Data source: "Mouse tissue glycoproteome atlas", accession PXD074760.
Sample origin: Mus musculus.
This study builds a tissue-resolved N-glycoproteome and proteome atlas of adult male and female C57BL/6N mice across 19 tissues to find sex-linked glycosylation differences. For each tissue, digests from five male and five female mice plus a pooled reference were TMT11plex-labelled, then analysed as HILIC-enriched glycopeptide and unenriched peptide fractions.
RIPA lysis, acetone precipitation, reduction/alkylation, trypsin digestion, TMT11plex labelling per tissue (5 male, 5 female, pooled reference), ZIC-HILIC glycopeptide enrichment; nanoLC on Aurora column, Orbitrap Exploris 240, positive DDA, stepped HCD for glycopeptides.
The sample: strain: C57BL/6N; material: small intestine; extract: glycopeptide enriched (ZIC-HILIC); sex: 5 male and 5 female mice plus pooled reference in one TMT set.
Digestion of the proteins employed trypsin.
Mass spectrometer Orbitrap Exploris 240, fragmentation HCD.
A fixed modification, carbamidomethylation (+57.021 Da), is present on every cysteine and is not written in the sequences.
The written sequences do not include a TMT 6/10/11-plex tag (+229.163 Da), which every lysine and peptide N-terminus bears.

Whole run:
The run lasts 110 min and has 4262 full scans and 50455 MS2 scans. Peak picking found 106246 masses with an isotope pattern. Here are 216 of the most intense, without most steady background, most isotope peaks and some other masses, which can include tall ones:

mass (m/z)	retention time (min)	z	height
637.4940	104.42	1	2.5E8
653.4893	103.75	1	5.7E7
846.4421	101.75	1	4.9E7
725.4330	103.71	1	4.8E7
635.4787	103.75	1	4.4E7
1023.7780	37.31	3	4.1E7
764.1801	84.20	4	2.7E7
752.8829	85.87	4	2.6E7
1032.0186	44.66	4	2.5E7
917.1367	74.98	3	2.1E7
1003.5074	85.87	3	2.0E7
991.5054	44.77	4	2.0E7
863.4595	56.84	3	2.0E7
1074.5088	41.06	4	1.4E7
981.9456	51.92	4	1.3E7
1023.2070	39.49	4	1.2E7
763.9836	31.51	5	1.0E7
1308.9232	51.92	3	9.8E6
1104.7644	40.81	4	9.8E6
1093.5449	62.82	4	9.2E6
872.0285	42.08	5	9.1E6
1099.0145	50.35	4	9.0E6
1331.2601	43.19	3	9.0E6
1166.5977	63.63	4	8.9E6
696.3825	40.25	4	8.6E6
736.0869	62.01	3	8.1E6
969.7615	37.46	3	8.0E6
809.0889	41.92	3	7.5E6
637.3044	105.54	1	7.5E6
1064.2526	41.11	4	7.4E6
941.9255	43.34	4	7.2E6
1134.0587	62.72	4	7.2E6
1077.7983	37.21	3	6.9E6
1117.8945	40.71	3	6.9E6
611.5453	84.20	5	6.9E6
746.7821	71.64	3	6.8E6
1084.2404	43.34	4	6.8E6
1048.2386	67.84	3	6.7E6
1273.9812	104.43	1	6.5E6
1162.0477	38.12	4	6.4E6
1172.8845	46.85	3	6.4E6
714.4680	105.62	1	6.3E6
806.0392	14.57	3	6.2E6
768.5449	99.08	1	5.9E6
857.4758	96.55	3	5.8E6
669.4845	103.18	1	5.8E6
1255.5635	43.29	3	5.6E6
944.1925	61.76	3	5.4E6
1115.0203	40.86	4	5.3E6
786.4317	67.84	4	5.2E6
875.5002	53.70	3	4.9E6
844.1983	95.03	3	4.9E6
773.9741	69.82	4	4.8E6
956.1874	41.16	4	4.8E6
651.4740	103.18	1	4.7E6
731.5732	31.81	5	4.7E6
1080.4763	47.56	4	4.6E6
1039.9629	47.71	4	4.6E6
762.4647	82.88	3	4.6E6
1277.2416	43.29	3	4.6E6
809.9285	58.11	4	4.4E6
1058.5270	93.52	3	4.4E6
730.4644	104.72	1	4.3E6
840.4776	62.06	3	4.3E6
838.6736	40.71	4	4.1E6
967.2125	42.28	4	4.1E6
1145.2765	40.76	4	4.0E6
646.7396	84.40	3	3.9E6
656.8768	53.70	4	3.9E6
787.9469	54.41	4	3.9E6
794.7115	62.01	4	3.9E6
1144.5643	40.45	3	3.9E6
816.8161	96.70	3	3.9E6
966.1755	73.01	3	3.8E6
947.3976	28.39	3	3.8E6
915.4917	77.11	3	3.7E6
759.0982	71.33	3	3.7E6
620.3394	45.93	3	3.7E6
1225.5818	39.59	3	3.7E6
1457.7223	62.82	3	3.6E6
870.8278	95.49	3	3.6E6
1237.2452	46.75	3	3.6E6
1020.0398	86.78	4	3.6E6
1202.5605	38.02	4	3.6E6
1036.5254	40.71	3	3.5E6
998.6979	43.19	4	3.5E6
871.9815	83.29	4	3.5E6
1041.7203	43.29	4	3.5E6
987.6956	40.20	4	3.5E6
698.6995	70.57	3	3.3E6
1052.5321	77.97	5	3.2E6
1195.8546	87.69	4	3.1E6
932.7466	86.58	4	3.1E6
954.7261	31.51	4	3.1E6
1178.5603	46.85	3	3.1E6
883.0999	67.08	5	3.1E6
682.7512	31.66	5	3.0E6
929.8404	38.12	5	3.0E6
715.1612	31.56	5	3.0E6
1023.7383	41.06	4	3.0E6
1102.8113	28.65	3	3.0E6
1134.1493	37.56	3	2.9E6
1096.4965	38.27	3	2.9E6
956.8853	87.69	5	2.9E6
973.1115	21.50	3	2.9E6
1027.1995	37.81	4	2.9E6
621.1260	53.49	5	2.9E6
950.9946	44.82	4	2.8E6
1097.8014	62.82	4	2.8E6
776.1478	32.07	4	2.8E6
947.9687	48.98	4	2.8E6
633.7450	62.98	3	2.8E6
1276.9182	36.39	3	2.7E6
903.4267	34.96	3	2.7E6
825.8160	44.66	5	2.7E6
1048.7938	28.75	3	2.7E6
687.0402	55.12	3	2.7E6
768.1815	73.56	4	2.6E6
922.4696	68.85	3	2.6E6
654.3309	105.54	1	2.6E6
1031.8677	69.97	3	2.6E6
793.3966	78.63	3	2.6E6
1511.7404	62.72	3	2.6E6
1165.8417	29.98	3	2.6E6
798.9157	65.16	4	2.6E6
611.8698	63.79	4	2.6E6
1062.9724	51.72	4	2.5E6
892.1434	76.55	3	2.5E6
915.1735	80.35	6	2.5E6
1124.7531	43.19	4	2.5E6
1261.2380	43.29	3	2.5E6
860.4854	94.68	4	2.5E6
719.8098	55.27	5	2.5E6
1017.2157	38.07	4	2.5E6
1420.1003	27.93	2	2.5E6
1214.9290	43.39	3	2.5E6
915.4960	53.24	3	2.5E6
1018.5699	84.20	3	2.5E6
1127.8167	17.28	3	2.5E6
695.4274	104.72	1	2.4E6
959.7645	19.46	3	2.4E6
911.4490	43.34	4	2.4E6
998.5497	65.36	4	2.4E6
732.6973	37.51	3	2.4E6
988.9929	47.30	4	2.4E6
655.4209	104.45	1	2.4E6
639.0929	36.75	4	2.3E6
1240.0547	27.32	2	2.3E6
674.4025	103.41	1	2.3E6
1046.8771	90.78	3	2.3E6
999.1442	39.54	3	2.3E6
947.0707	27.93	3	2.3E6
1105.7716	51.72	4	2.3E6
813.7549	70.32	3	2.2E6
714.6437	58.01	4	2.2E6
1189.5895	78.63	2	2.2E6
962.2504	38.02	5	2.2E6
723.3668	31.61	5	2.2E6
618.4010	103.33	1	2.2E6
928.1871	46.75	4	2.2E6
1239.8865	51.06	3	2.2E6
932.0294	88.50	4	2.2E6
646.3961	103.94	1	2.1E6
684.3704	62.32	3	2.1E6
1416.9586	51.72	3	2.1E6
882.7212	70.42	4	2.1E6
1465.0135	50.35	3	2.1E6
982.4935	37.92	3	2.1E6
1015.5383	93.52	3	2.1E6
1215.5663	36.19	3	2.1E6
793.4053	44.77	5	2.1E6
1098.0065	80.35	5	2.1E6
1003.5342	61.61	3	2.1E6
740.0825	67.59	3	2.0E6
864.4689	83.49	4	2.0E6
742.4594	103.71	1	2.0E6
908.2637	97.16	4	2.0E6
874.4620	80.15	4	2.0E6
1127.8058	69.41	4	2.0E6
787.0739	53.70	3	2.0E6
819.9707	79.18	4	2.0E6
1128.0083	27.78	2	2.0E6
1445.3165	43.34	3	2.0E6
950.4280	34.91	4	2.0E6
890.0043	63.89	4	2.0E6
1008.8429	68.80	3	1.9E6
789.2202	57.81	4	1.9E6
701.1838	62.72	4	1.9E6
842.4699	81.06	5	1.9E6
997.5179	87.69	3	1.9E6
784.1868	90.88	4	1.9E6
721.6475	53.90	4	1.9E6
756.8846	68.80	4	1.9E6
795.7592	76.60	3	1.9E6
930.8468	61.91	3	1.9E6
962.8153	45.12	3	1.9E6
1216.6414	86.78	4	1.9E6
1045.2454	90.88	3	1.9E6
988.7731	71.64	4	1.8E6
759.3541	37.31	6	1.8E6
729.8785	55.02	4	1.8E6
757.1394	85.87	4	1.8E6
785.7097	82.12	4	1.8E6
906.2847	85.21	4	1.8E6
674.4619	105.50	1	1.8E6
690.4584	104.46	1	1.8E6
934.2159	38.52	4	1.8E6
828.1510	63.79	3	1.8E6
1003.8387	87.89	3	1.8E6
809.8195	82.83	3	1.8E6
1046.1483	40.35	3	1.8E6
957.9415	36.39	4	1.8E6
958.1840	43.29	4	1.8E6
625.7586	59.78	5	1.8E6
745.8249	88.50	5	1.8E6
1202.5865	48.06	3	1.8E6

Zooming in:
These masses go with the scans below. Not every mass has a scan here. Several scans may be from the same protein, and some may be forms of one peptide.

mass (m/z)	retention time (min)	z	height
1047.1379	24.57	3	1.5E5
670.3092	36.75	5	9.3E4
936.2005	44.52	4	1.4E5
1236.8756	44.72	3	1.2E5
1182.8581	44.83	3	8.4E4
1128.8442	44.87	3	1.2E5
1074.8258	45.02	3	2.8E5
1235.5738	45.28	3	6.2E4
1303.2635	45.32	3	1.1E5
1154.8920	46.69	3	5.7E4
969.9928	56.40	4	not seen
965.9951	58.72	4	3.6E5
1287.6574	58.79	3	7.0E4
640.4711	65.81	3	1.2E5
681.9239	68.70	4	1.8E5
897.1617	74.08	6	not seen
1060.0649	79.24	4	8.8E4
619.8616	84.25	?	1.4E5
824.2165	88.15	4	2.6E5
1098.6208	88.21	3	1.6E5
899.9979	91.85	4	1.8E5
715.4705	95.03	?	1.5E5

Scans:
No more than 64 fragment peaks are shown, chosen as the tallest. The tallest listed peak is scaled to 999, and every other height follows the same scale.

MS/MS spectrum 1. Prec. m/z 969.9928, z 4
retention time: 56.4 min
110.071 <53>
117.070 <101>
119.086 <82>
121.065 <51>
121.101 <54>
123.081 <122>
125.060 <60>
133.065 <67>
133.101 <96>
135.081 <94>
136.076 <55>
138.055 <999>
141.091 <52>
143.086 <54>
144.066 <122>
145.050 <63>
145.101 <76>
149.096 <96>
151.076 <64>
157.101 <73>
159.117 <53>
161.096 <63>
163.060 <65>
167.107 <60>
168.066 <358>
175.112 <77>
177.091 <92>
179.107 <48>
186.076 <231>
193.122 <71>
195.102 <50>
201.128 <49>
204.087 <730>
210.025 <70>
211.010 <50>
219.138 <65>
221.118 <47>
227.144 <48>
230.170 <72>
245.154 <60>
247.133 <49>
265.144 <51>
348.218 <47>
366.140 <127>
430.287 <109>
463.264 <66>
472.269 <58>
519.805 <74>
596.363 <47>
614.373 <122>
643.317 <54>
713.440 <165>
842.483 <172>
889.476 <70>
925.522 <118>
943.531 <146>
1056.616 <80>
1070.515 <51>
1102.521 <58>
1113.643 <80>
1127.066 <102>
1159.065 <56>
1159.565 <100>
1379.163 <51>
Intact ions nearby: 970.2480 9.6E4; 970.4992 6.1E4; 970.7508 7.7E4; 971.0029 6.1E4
ID: SLPSVETLGCTSVICSDKTGTLTTNQM[Oxidation]SVCR (confidence 90%)
From: Sarcoplasmic/endoplasmic reticulum calcium ATPase 2 (Atp2a2, O55143) (or a close relative)
Peak assignments:
intact tag 230.170
b2 430.287
b4-H2O 596.363
b4 614.373
b5 713.440
b6 842.483
b7-H2O 925.522
b7 943.531
b8 1056.616
y17-CH4SO 2+ 1070.515
y17 2+ 1102.521
b9 1113.643
y18-CH4SO 2+ 1127.066
y18 2+ 1159.065
y18 2+ M+1 1159.565

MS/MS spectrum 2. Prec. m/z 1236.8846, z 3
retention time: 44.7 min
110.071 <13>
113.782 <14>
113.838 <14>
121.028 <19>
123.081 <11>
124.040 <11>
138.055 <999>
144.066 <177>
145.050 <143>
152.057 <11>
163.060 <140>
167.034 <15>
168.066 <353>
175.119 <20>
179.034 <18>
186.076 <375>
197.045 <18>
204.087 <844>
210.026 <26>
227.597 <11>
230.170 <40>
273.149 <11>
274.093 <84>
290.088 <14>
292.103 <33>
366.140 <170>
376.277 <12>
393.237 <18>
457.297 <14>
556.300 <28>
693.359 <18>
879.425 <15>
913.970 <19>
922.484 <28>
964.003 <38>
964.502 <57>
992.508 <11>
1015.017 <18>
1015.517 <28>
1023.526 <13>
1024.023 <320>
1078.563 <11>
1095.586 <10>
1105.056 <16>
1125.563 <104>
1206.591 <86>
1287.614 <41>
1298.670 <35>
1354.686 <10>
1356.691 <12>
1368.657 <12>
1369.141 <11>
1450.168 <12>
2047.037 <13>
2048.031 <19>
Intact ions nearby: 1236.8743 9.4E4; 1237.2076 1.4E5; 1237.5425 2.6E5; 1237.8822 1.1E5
ID: YYHGELSYLNVTR carrying about 1865 Da of N-glycan of unsettled composition (confidence 90%)
From: Cathepsin D (Ctsd, P18242)
Peak assignments:
immonium H 110.071
HexNAc fragment 138.055
HexNAc fragment 144.066
HexNAc-2H2O 168.066
y1 175.119
HexNAc-H2O 186.076
HexNAc 204.087
intact tag 230.170
HexHexNAc 366.140
b1 393.237
b2 556.300
b3 693.359
b5 879.425
Y0 2+ 922.484
b6 992.508
Y1 2+ 1024.023
Y2 2+ 1125.563
Y3 2+ 1206.591
Y4 2+ 1287.614
Y5 2+ 1368.657
Y1 2047.037
Y1 M+1 2048.031

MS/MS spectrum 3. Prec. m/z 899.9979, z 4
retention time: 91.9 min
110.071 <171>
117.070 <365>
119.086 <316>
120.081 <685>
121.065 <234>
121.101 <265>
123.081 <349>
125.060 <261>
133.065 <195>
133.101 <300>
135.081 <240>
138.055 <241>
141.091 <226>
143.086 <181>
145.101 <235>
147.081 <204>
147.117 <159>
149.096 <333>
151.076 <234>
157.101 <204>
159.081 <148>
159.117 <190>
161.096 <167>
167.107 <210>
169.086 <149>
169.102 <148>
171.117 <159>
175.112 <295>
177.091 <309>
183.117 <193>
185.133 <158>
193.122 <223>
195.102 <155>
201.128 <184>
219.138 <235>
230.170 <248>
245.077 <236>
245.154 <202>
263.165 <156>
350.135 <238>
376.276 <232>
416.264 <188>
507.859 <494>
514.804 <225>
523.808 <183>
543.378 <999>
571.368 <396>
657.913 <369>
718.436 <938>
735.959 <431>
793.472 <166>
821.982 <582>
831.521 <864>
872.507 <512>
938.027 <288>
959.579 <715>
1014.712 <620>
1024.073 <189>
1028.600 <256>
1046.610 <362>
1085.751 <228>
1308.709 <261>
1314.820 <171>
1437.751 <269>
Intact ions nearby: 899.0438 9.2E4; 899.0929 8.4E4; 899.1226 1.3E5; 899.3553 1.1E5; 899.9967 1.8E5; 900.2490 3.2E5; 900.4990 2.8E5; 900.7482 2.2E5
ID: IVEFLQSFDEITAMTGDGVNDAPALKK (confidence 99%)
From: Sarcoplasmic/endoplasmic reticulum calcium ATPase 2 (Atp2a2, O55143)
Peak assignments:
immonium F 120.081
intact tag 230.170
internal DE 245.077
internal SFD 350.135
y1 376.276
y5 2+ 507.859
y6 2+ 543.378
b3 571.368
y8 2+ 657.913
b4 718.436
y10 2+ 735.959
y11 2+ 793.472
y12 2+ 821.982
b5 831.521
y13 2+ 872.507
y14 2+ 938.027
b6 959.579
y5 1014.712
y16 2+ 1024.073
b7-H2O 1028.600
b7 1046.610
y6 1085.751
b9 1308.709
y8 1314.820
b10 1437.751

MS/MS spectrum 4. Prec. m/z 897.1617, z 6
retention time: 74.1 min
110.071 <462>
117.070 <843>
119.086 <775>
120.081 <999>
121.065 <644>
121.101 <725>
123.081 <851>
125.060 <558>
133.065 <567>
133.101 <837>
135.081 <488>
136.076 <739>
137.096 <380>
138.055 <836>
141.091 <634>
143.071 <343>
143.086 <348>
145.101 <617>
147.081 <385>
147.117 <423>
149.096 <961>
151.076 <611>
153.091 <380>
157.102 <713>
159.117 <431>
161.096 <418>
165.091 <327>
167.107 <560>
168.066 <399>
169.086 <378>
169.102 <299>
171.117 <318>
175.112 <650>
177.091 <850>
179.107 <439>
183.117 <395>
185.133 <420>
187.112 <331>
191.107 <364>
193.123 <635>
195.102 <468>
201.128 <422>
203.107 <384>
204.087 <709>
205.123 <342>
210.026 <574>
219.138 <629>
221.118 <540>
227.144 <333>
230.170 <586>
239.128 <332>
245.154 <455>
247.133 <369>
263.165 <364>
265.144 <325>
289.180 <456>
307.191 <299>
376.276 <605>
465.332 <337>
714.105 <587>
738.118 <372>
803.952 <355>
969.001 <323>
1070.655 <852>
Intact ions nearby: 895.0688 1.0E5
ID: MFILDKVEGDTCSLNEFSITGSTYAPIGEVQKDDKPVK (confidence 60%); else something else (confidence 40%)
From: Sarcoplasmic/endoplasmic reticulum calcium ATPase 2 (Atp2a2, O55143), if the peptide is right
Peak assignments:
immonium F 120.081
immonium Y 136.076
intact tag 230.170
y1 376.276
y4 2+ 465.332
y13 3+ 714.105
b10 2+ 803.952
b13-H2O 2+ 969.001
y13 2+ 1070.655

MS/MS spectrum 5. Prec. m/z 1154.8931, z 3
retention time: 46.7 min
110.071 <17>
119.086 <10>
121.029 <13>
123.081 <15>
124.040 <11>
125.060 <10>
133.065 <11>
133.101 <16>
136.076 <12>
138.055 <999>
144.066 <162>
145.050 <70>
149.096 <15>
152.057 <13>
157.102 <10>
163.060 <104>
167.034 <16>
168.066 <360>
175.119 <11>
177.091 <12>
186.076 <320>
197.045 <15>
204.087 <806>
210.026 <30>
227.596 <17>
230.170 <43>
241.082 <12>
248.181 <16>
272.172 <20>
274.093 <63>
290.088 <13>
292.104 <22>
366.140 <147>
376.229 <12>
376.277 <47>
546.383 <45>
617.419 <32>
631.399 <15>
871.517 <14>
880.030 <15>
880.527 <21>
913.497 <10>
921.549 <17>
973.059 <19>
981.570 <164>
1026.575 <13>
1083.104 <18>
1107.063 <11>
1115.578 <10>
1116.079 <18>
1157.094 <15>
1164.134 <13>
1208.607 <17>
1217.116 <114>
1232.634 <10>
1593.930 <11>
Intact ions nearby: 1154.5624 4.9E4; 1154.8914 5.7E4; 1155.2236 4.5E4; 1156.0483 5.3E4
ID: NSTIQAANLAGLK plus an N-glycan near 1703 Da; its composition is open, taking the precursor as the M+1 isotope peak (confidence 90%)
From: Heat shock 70 kDa protein 13 (Hspa13, Q8BM72)
Peak assignments:
HexNAc fragment 138.055
HexNAc fragment 144.066
HexNAc-2H2O 168.066
HexNAc-H2O 186.076
HexNAc 204.087
intact tag 230.170
HexHexNAc 366.140
y1 376.277
y3 546.383
y4 617.419
Y0 2+ 880.030
Y0 2+ M+1 880.527
Y1 2+ 981.570
Y2 2+ 1083.104
Y3 2+ 1164.134

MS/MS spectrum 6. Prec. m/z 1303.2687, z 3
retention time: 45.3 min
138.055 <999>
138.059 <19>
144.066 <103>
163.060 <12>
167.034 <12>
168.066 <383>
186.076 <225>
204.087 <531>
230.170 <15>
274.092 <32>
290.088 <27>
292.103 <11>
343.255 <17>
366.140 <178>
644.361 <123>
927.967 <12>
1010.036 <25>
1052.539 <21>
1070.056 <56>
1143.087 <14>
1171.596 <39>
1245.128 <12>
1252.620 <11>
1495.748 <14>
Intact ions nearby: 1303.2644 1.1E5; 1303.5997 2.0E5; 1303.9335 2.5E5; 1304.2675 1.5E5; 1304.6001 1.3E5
ID: LWDPSSHPGIQNISR, glycosylated (about 1972 Da of glycan, composition uncertain) (confidence 90%)
From: Glutathione hydrolase 5 proenzyme (Ggt5, Q9Z2A9)
Peak assignments:
HexNAc fragment 138.055
HexNAc fragment 144.066
HexNAc-2H2O 168.066
HexNAc-H2O 186.076
HexNAc 204.087
intact tag 230.170
b1 343.255
HexHexNAc 366.140
b3 644.361
b7 1052.539
Y1 2+ 1070.056
Y1+Fuc 2+ 1143.087
Y2 2+ 1171.596
Y3 2+ 1252.620

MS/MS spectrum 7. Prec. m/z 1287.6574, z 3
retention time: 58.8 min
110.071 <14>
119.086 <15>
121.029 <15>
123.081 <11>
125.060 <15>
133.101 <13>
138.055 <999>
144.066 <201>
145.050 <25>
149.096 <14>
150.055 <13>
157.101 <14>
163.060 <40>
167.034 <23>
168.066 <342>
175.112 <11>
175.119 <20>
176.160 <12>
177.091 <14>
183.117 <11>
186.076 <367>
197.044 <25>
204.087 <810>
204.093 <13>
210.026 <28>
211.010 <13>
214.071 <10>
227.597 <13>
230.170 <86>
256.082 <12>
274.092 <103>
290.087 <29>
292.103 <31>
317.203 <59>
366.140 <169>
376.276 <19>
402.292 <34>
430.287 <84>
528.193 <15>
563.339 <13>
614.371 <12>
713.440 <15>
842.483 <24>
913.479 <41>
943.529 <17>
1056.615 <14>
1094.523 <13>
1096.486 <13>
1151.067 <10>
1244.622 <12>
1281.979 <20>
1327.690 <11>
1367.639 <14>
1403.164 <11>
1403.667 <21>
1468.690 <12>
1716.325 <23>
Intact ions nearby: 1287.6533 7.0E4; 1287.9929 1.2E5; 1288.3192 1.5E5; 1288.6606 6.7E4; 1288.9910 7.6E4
Relative to scan 1, this peptide measures about 15.99 Da lighter. The peaks in common include scan 1's b2, b4, b5, b6, b7 and b8. Shifted by that mass, divided by the ion's charge: that scan's y17 2+ to 1094.523, y18 2+ to 1151.067.
ID: SLPSVETLGCTSVICSDKTGTLTTNQMSVCR (confidence 90%)
From: Sarcoplasmic/endoplasmic reticulum calcium ATPase 2 (Atp2a2, O55143) (or a close relative)
Peak assignments:
y1 175.119
intact tag 230.170
b1 317.203
a2 402.292
b2 430.287
b4 614.371
b5 713.440
b6 842.483
y14 2+ 913.479
b7 943.529
b8 1056.615
y17 2+ 1094.523
y9 1096.486
y18 2+ 1151.067
precursor-NH3 3+ 1281.979
y12 1367.639
y23 2+ 1403.164
y23 2+ M+1 1403.667
y13 1468.690
y29 2+ 1716.325

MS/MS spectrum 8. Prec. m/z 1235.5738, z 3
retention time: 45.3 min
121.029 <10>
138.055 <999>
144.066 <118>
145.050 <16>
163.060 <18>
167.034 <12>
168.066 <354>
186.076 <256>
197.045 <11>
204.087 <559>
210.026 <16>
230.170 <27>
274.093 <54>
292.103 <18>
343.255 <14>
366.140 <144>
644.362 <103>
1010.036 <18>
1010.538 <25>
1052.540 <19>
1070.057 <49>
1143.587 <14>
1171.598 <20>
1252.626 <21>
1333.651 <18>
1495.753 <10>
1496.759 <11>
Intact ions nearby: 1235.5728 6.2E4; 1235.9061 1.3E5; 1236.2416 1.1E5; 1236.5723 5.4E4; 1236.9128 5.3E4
ID: LWDPSSHPGIQNISR with an N-glycan of about 1769 Da, composition not settled (confidence 90%)
From: Glutathione hydrolase 5 proenzyme (Ggt5, Q9Z2A9)
Peak assignments:
HexNAc fragment 138.055
HexNAc fragment 144.066
HexNAc-2H2O 168.066
HexNAc-H2O 186.076
HexNAc 204.087
intact tag 230.170
b1 343.255
HexHexNAc 366.140
b3 644.362
b7 1052.540
Y1 2+ 1070.057
Y2 2+ 1171.598
Y3 2+ 1252.626
Y4 2+ 1333.651

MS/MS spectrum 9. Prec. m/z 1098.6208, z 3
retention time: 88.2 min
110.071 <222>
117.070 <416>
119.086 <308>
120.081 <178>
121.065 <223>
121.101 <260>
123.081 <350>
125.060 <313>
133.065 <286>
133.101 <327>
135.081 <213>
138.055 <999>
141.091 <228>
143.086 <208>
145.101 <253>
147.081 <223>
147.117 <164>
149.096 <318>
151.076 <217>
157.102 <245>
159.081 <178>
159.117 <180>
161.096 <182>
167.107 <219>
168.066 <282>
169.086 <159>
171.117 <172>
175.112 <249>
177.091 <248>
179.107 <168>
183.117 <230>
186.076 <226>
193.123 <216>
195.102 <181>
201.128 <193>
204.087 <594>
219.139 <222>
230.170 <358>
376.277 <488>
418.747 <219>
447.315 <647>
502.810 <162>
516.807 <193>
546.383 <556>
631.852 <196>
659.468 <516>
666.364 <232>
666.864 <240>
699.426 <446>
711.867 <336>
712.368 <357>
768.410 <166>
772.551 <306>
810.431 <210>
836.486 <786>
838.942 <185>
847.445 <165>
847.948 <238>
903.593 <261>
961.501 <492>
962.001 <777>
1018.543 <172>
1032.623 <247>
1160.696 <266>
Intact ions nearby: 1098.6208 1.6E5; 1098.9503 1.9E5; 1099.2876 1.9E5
ID: LQVEHPVTECITGLDLVQEMILVAK (confidence 99%)
From: Propionyl-CoA carboxylase alpha chain, mitochondrial (Pcca, Q91ZA3)
Peak assignments:
immonium H 110.071
intact tag 230.170
y1 376.277
b5 2+ 418.747
y2 447.315
b7 2+ 516.807
y3 546.383
b9 2+ 631.852
y4 659.468
b4 699.426
b10 2+ 711.867
b10 2+ M+1 712.368
b11 2+ 768.410
y5 772.551
b5 836.486
b13 2+ 847.445
b13 2+ M+1 847.948
y6 903.593
b15 2+ 961.501
b15 2+ M+1 962.001
y8 1160.696

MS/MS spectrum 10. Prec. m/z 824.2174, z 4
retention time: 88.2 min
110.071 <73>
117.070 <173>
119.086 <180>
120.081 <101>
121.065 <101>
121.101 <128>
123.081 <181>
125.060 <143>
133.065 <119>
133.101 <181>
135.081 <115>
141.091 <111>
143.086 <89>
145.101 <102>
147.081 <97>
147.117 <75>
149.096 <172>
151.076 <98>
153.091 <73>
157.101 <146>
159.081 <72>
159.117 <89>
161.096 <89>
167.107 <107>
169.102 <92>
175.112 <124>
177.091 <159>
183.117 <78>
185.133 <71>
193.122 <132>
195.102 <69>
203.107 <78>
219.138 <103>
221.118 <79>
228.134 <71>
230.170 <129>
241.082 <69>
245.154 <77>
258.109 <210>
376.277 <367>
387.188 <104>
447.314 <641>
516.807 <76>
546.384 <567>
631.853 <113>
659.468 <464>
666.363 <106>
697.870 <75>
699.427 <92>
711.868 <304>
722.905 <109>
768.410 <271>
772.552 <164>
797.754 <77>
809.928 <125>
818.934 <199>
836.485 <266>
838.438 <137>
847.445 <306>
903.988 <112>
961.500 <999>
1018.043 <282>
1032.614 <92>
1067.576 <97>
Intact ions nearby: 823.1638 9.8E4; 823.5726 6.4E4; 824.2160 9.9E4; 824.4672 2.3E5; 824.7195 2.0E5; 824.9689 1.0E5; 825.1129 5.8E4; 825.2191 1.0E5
Same neutral mass as scan 9, at another charge and at about the same time. Shared peaks include scan 9's b11 2+, b13 2+, b15 2+, y1, y2, y3, y4 and y5.
ID: LQVEHPVTECITGLDLVQEMILVAK (confidence 99%)
From: Propionyl-CoA carboxylase alpha chain, mitochondrial (Pcca, Q91ZA3)
Peak assignments:
immonium H 110.071
internal QV 228.134
intact tag 230.170
internal QE 258.109
y1 376.277
internal TGLD 387.188
y2 447.314
b7 2+ 516.807
y3 546.384
b9 2+ 631.853
y4 659.468
b4 699.427
b10 2+ 711.868
b11 2+ 768.410
y5 772.552
b12-H2O 2+ 809.928
b12 2+ 818.934
b5 836.485
b13-H2O 2+ 838.438
b13 2+ 847.445
b14 2+ 903.988
b15 2+ 961.500
b16 2+ 1018.043
b7 1032.614
b17 2+ 1067.576

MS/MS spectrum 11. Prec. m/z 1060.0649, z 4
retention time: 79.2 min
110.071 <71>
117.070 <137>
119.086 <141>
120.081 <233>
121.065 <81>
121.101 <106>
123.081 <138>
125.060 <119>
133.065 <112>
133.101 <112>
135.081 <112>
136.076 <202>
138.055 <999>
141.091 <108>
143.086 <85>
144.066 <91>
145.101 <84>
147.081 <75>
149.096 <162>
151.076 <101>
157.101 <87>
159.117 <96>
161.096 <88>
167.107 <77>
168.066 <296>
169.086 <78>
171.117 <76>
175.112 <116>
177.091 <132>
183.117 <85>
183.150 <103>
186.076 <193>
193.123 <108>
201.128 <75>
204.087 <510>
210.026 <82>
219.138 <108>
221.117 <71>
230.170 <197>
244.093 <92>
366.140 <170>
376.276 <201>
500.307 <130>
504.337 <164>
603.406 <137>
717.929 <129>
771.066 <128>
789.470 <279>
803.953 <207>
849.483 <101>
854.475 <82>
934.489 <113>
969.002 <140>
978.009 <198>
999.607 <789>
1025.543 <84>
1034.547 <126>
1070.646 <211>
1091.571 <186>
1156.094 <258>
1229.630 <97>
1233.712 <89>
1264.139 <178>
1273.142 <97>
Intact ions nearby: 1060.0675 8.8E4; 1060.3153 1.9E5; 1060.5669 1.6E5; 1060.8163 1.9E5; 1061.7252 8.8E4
ID: MFILDKVEGDTCSLNEFSITGSTYAPIGEVQK (confidence 99%)
From: Sarcoplasmic/endoplasmic reticulum calcium ATPase 2 (Atp2a2, O55143)
Peak assignments:
immonium F 120.081
immonium Y 136.076
intact tag 230.170
internal NE 244.093
y1 376.276
y7 2+ 500.307
y2 504.337
y3 603.406
b8 2+ 717.929
y5 789.470
b10 2+ 803.953
b5 849.483
b11 2+ 854.475
b12 2+ 934.489
b13-H2O 2+ 969.002
b13 2+ 978.009
y7 999.607
b14-H2O 2+ 1025.543
b14 2+ 1034.547
y8 1070.646
b15 2+ 1091.571
b16 2+ 1156.094
b17 2+ 1229.630
y9 1233.712
b18-H2O 2+ 1264.139
b18 2+ 1273.142

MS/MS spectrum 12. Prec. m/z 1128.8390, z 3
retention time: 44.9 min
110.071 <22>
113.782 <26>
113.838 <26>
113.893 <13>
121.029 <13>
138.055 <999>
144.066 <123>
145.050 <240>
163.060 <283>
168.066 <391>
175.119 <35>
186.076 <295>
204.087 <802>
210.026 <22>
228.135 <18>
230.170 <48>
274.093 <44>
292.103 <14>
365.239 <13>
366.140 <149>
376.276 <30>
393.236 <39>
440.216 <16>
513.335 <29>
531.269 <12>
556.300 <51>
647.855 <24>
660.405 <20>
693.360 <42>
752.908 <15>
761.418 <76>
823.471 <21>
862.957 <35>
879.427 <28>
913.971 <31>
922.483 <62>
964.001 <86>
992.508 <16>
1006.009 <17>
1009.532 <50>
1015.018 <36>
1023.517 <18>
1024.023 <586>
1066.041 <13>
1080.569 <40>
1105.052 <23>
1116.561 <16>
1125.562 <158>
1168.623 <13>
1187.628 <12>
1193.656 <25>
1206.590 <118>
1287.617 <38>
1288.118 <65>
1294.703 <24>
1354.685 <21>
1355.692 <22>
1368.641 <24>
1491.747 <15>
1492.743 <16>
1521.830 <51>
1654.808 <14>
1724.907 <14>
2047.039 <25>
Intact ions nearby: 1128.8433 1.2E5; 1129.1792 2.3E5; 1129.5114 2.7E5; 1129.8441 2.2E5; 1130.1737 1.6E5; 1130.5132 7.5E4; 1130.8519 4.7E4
ID: YYHGELSYLNVTR, glycosylated (about 1541 Da of glycan, composition uncertain) (confidence 90%)
From: Cathepsin D (Ctsd, P18242)
Peak assignments:
immonium H 110.071
HexNAc fragment 138.055
HexNAc fragment 144.066
HexNAc-2H2O 168.066
y1 175.119
HexNAc-H2O 186.076
HexNAc 204.087
internal LN 228.135
intact tag 230.170
a1 365.239
HexHexNAc 366.140
b1 393.236
b5 2+ 440.216
b7-H2O 2+ 531.269
b2 556.300
b3 693.360
b5 879.427
Y0 2+ 922.483
b6 992.508
Y1 2+ 1024.023
Y2 2+ 1125.562
Y3 2+ 1206.590
Y4 2+ 1287.617
Y4 2+ M+1 1288.118
b9 1355.692
Y5 2+ 1368.641
Y1 2047.039

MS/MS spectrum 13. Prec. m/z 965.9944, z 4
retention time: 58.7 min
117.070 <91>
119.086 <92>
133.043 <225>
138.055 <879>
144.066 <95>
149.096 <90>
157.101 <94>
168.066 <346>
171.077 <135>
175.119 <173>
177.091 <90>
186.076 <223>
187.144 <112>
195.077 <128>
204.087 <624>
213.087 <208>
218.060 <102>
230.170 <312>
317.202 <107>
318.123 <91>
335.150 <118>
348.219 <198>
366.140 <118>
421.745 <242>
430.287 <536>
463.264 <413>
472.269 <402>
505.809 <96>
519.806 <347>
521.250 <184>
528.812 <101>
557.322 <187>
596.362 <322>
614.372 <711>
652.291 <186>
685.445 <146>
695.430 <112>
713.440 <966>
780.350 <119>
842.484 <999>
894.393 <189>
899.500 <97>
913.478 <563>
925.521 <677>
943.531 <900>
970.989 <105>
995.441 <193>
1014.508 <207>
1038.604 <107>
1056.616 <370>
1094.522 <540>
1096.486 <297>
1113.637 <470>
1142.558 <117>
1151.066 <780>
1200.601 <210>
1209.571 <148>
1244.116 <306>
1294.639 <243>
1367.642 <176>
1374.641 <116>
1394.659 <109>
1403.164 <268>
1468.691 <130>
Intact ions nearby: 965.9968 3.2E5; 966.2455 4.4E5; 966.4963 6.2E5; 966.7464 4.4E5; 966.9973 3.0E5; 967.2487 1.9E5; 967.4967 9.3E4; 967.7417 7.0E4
Same neutral mass as scan 7, in a different charge state and at about the same time. Shared peaks include scan 7's y1, y9, y12, y13, y14 2+, y17 2+, y18 2+ and y23 2+.
ID: SLPSVETLGCTSVICSDKTGTLTTNQMSVCR (confidence 99%)
From: Sarcoplasmic/endoplasmic reticulum calcium ATPase 2 (Atp2a2, O55143) (or a close relative)
Peak assignments:
immonium C(cam) 133.043
y1 175.119
internal GC 218.060
intact tag 230.170
b1 317.202
y2-NH3 318.123
y2 335.150
b2 430.287
y4 521.250
b4-H2O 596.362
b4 614.372
y5 652.291
a5 685.445
b5-H2O 695.430
b5 713.440
y6 780.350
b6 842.484
y7 894.393
y14 2+ 913.478
b7-H2O 925.521
b7 943.531
y15 2+ 970.989
y8 995.441
y16 2+ 1014.508
b8-H2O 1038.604
b8 1056.616
y17 2+ 1094.522
y9 1096.486
b9 1113.637
y18-NH3 2+ 1142.558
y18 2+ 1151.066
y19 2+ 1200.601
y10 1209.571
y20 2+ 1244.116
y21 2+ 1294.639
y12 1367.642
y23-NH3 2+ 1394.659
y23 2+ 1403.164
y13 1468.691

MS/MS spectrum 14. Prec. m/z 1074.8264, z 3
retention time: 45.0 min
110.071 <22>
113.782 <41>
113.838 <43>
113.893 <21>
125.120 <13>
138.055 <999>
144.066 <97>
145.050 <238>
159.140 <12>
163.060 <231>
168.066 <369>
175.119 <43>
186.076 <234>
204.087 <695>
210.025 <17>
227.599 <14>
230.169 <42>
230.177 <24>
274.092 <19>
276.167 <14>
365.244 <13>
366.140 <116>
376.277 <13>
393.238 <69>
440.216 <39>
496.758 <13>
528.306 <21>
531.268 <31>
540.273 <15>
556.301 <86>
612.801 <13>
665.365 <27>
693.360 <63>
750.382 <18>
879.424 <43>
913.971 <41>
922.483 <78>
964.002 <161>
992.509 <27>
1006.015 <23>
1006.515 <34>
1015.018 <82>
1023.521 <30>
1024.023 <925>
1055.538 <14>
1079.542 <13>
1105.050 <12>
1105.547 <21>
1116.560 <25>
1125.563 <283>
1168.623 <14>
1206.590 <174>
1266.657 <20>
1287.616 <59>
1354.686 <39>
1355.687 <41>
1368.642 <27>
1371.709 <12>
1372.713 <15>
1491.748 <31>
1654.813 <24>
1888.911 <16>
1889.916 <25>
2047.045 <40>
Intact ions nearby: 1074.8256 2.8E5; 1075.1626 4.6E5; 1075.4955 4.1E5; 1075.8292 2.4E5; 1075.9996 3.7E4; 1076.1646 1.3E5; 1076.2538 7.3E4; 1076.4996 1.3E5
ID: YYHGELSYLNVTR plus an N-glycan near 1379 Da; its composition is open (confidence 90%)
From: Cathepsin D (Ctsd, P18242)
Peak assignments:
immonium H 110.071
HexNAc fragment 138.055
HexNAc fragment 144.066
HexNAc-2H2O 168.066
y1 175.119
HexNAc-H2O 186.076
HexNAc 204.087
y2 276.167
a1 365.244
HexHexNAc 366.140
b1 393.238
b5 2+ 440.216
b6 2+ 496.758
a2 528.306
b7-H2O 2+ 531.268
b7 2+ 540.273
b2 556.301
b8-H2O 2+ 612.801
a3 665.365
b3 693.360
b4 750.382
b5 879.424
Y0 2+ 922.483
b6 992.509
Y1 2+ 1024.023
b7 1079.542
Y2 2+ 1125.563
Y3 2+ 1206.590
Y4 2+ 1287.616
b9 1355.687
Y5 2+ 1368.642
Y1 2047.045

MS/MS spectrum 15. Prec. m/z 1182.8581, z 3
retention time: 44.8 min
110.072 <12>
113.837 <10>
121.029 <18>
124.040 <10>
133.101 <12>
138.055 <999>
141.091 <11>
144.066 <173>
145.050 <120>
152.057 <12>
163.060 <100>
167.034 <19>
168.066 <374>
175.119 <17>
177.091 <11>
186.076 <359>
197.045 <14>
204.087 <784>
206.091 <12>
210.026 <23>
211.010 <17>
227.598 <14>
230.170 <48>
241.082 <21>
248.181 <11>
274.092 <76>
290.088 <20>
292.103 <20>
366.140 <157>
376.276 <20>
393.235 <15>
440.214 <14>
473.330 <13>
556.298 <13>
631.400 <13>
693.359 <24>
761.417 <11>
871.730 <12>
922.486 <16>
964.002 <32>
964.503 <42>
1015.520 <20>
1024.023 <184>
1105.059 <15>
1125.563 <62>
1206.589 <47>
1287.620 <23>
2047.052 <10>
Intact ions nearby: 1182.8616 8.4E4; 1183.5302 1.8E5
ID: YYHGELSYLNVTR, glycosylated (about 1703 Da of glycan, composition uncertain) (confidence 90%)
From: Cathepsin D (Ctsd, P18242)
Peak assignments:
immonium H 110.072
HexNAc fragment 138.055
HexNAc fragment 144.066
HexNAc-2H2O 168.066
y1 175.119
HexNAc-H2O 186.076
HexNAc 204.087
intact tag 230.170
HexHexNAc 366.140
b1 393.235
b5 2+ 440.214
b2 556.298
b3 693.359
Y0 2+ 922.486
Y1 2+ 1024.023
Y2 2+ 1125.563
Y3 2+ 1206.589
Y4 2+ 1287.620
Y1 2047.052

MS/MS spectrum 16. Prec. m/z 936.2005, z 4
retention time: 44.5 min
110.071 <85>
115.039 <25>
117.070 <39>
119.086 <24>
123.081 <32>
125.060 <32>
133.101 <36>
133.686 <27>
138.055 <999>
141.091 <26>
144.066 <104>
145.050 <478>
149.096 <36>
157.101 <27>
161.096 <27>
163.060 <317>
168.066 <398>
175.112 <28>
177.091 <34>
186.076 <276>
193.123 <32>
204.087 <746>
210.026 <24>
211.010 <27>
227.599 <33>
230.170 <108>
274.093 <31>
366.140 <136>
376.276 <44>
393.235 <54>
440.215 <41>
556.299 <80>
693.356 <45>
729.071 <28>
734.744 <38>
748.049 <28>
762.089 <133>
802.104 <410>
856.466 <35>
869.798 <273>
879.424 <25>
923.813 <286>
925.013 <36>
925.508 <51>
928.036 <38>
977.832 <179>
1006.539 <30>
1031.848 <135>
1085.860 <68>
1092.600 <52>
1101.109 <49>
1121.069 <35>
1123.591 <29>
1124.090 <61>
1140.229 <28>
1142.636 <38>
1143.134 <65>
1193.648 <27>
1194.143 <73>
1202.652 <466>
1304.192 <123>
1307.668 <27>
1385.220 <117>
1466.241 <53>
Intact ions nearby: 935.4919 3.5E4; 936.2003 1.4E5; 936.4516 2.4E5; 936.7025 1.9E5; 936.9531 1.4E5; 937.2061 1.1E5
ID: YYHGELSYLNVTRK, glycosylated (about 1541 Da of glycan, composition uncertain) (confidence 90%)
From: Cathepsin D (Ctsd, P18242)
Peak assignments:
immonium H 110.071
HexNAc fragment 138.055
HexNAc fragment 144.066
HexNAc-2H2O 168.066
HexNAc-H2O 186.076
HexNAc 204.087
intact tag 230.170
HexHexNAc 366.140
y1 376.276
b1 393.235
b5 2+ 440.215
b2 556.299
b3 693.356
Y1 3+ 802.104
Y2 3+ 869.798
b5 879.424
Y3 3+ 923.813
Y4 3+ 977.832
Y5 3+ 1031.848
Y0 2+ 1101.109
Y1 2+ 1202.652
Y2 2+ 1304.192
Y3 2+ 1385.220
Y4 2+ 1466.241

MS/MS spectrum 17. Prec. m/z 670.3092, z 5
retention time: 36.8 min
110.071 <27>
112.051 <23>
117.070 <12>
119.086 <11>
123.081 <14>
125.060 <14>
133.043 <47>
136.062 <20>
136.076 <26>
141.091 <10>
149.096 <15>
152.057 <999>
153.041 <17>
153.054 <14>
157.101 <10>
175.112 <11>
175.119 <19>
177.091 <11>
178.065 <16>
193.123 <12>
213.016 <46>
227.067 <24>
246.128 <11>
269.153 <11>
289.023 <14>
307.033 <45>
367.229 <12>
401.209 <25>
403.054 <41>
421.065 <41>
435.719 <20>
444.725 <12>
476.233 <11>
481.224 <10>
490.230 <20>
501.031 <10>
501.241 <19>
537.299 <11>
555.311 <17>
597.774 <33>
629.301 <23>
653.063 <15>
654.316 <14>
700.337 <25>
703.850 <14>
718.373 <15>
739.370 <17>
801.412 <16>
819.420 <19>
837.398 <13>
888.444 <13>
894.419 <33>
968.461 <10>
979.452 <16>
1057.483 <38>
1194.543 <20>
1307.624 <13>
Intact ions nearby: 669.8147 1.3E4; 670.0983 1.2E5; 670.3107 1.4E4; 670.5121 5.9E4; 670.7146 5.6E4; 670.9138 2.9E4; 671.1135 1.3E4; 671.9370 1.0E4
ID: HTSYTCICCSGENAAVLHYGHAGAPNDR (confidence 99%)
From: Xaa-Pro dipeptidase (Pepd, Q11136)
Peak assignments:
immonium H 110.071
immonium C(cam) 133.043
immonium Y 136.076
y1 175.119
b3-H2O 2+ 269.153
b1 367.229
b5-H2O 2+ 401.209
b6-H2O 2+ 481.224
b6 2+ 490.230
y4 501.241
b3-H2O 537.299
b3 555.311
y11 2+ 597.774
y6 629.301
y12 2+ 654.316
y7 700.337
y13 2+ 703.850
b4 718.373
y14 2+ 739.370
b5-H2O 801.412
b5 819.420
y8 837.398
y9 894.419
y19 2+ 968.461
b6 979.452
y10 1057.483
y11 1194.543
y12 1307.624

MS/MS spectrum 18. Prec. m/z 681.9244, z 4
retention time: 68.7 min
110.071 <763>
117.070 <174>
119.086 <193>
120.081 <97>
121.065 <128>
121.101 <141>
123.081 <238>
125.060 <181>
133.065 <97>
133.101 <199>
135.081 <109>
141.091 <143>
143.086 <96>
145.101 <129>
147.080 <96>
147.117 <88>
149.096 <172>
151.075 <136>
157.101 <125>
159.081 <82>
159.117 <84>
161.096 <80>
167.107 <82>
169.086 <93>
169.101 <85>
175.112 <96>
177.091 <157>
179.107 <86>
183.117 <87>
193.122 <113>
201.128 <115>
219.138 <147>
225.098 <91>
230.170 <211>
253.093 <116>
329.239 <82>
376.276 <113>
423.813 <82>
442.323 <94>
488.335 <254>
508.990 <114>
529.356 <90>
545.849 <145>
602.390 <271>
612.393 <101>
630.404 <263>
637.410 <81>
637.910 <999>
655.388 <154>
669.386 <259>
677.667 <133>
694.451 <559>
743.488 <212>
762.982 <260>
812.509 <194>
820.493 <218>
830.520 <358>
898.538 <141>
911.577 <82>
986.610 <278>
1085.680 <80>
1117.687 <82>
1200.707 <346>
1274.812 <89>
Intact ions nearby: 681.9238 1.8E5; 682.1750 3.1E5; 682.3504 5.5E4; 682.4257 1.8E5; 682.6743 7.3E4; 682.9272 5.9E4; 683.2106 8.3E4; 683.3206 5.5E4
ID: VISTLSVGVDHLALDEIKK (confidence 99%)
From: Glyoxylate reductase/hydroxypyruvate reductase (Grhpr, Q91Z53)
Peak assignments:
immonium H 110.071
internal DH-CO 225.098
intact tag 230.170
internal DH 253.093
b1 329.239
y1 376.276
y3 2+ 423.813
b2 442.323
y4 2+ 488.335
y9 3+ 508.990
b3 529.356
y5 2+ 545.849
y6 2+ 602.390
b4-H2O 612.393
b4 630.404
y7 2+ 637.910
b11 2+ 669.386
precursor-NH3 4+ 677.667
y8 2+ 694.451
b5 743.488
y9 2+ 762.982
b6-H2O 812.509
y10 2+ 820.493
b6 830.520
y12 2+ 898.538
b7-H2O 911.577
b8 986.610
b9 1085.680
b10 1200.707
y7 1274.812

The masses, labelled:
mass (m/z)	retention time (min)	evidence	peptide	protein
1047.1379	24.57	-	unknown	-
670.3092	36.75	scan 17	HTSYTCICCSGENAAVLHYGHAGAPNDR	Pepd
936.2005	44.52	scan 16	YYHGELSYLNVTRK with an N-glycan of about 1541 Da, composition not settled	Ctsd
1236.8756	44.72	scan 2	YYHGELSYLNVTR carrying about 1865 Da of N-glycan of unsettled composition	Ctsd
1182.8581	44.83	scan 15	YYHGELSYLNVTR plus an N-glycan near 1703 Da; its composition is open	Ctsd
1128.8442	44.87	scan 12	YYHGELSYLNVTR, glycosylated (about 1541 Da of glycan, composition uncertain)	Ctsd
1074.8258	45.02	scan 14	YYHGELSYLNVTR, glycosylated (about 1379 Da of glycan, composition uncertain)	Ctsd
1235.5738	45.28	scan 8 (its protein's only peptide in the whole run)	LWDPSSHPGIQNISR plus an N-glycan near 1769 Da; its composition is open	Ggt5 (rests on one peptide)
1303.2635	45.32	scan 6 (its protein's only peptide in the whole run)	LWDPSSHPGIQNISR with an N-glycan of about 1972 Da, composition not settled	Ggt5 (rests on one peptide)
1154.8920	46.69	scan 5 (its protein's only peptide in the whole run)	NSTIQAANLAGLK, glycosylated (about 1703 Da of glycan, composition uncertain), taking the precursor as the M+1 isotope peak	Hspa13 (rests on one peptide)
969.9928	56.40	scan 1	SLPSVETLGCTSVICSDKTGTLTTNQM[Oxidation]SVCR	Atp2a2 (or a close relative)
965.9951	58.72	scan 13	SLPSVETLGCTSVICSDKTGTLTTNQMSVCR	Atp2a2 (or a close relative)
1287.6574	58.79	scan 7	SLPSVETLGCTSVICSDKTGTLTTNQMSVCR	Atp2a2 (or a close relative)
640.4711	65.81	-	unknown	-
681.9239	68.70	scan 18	VISTLSVGVDHLALDEIKK	Grhpr
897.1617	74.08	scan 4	MFILDKVEGDTCSLNEFSITGSTYAPIGEVQKDDKPVK (uncertain)	Atp2a2, if the peptide is right
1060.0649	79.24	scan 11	MFILDKVEGDTCSLNEFSITGSTYAPIGEVQK	Atp2a2
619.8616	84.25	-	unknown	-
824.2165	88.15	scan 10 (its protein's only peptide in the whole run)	LQVEHPVTECITGLDLVQEMILVAK	Pcca (rests on one peptide)
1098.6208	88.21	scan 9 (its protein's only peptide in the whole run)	LQVEHPVTECITGLDLVQEMILVAK	Pcca (rests on one peptide)
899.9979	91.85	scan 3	IVEFLQSFDEITAMTGDGVNDAPALKK	Atp2a2
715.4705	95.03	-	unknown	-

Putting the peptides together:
- Scans 1, 3, 7, 11 and 13: 3 peptides of Sarcoplasmic/endoplasmic reticulum calcium ATPase 2 (Atp2a2, O55143). These scans cover residues 335-397 and 686-712 of its 1044 residues. 1 of the peptides could also come from a close relative. Scan 4 may belong here too.
- Scans 2, 12, 14, 15 and 16: 2 peptides of Cathepsin D (Ctsd, P18242). These scans cover residues 252-265 of its 410 residues.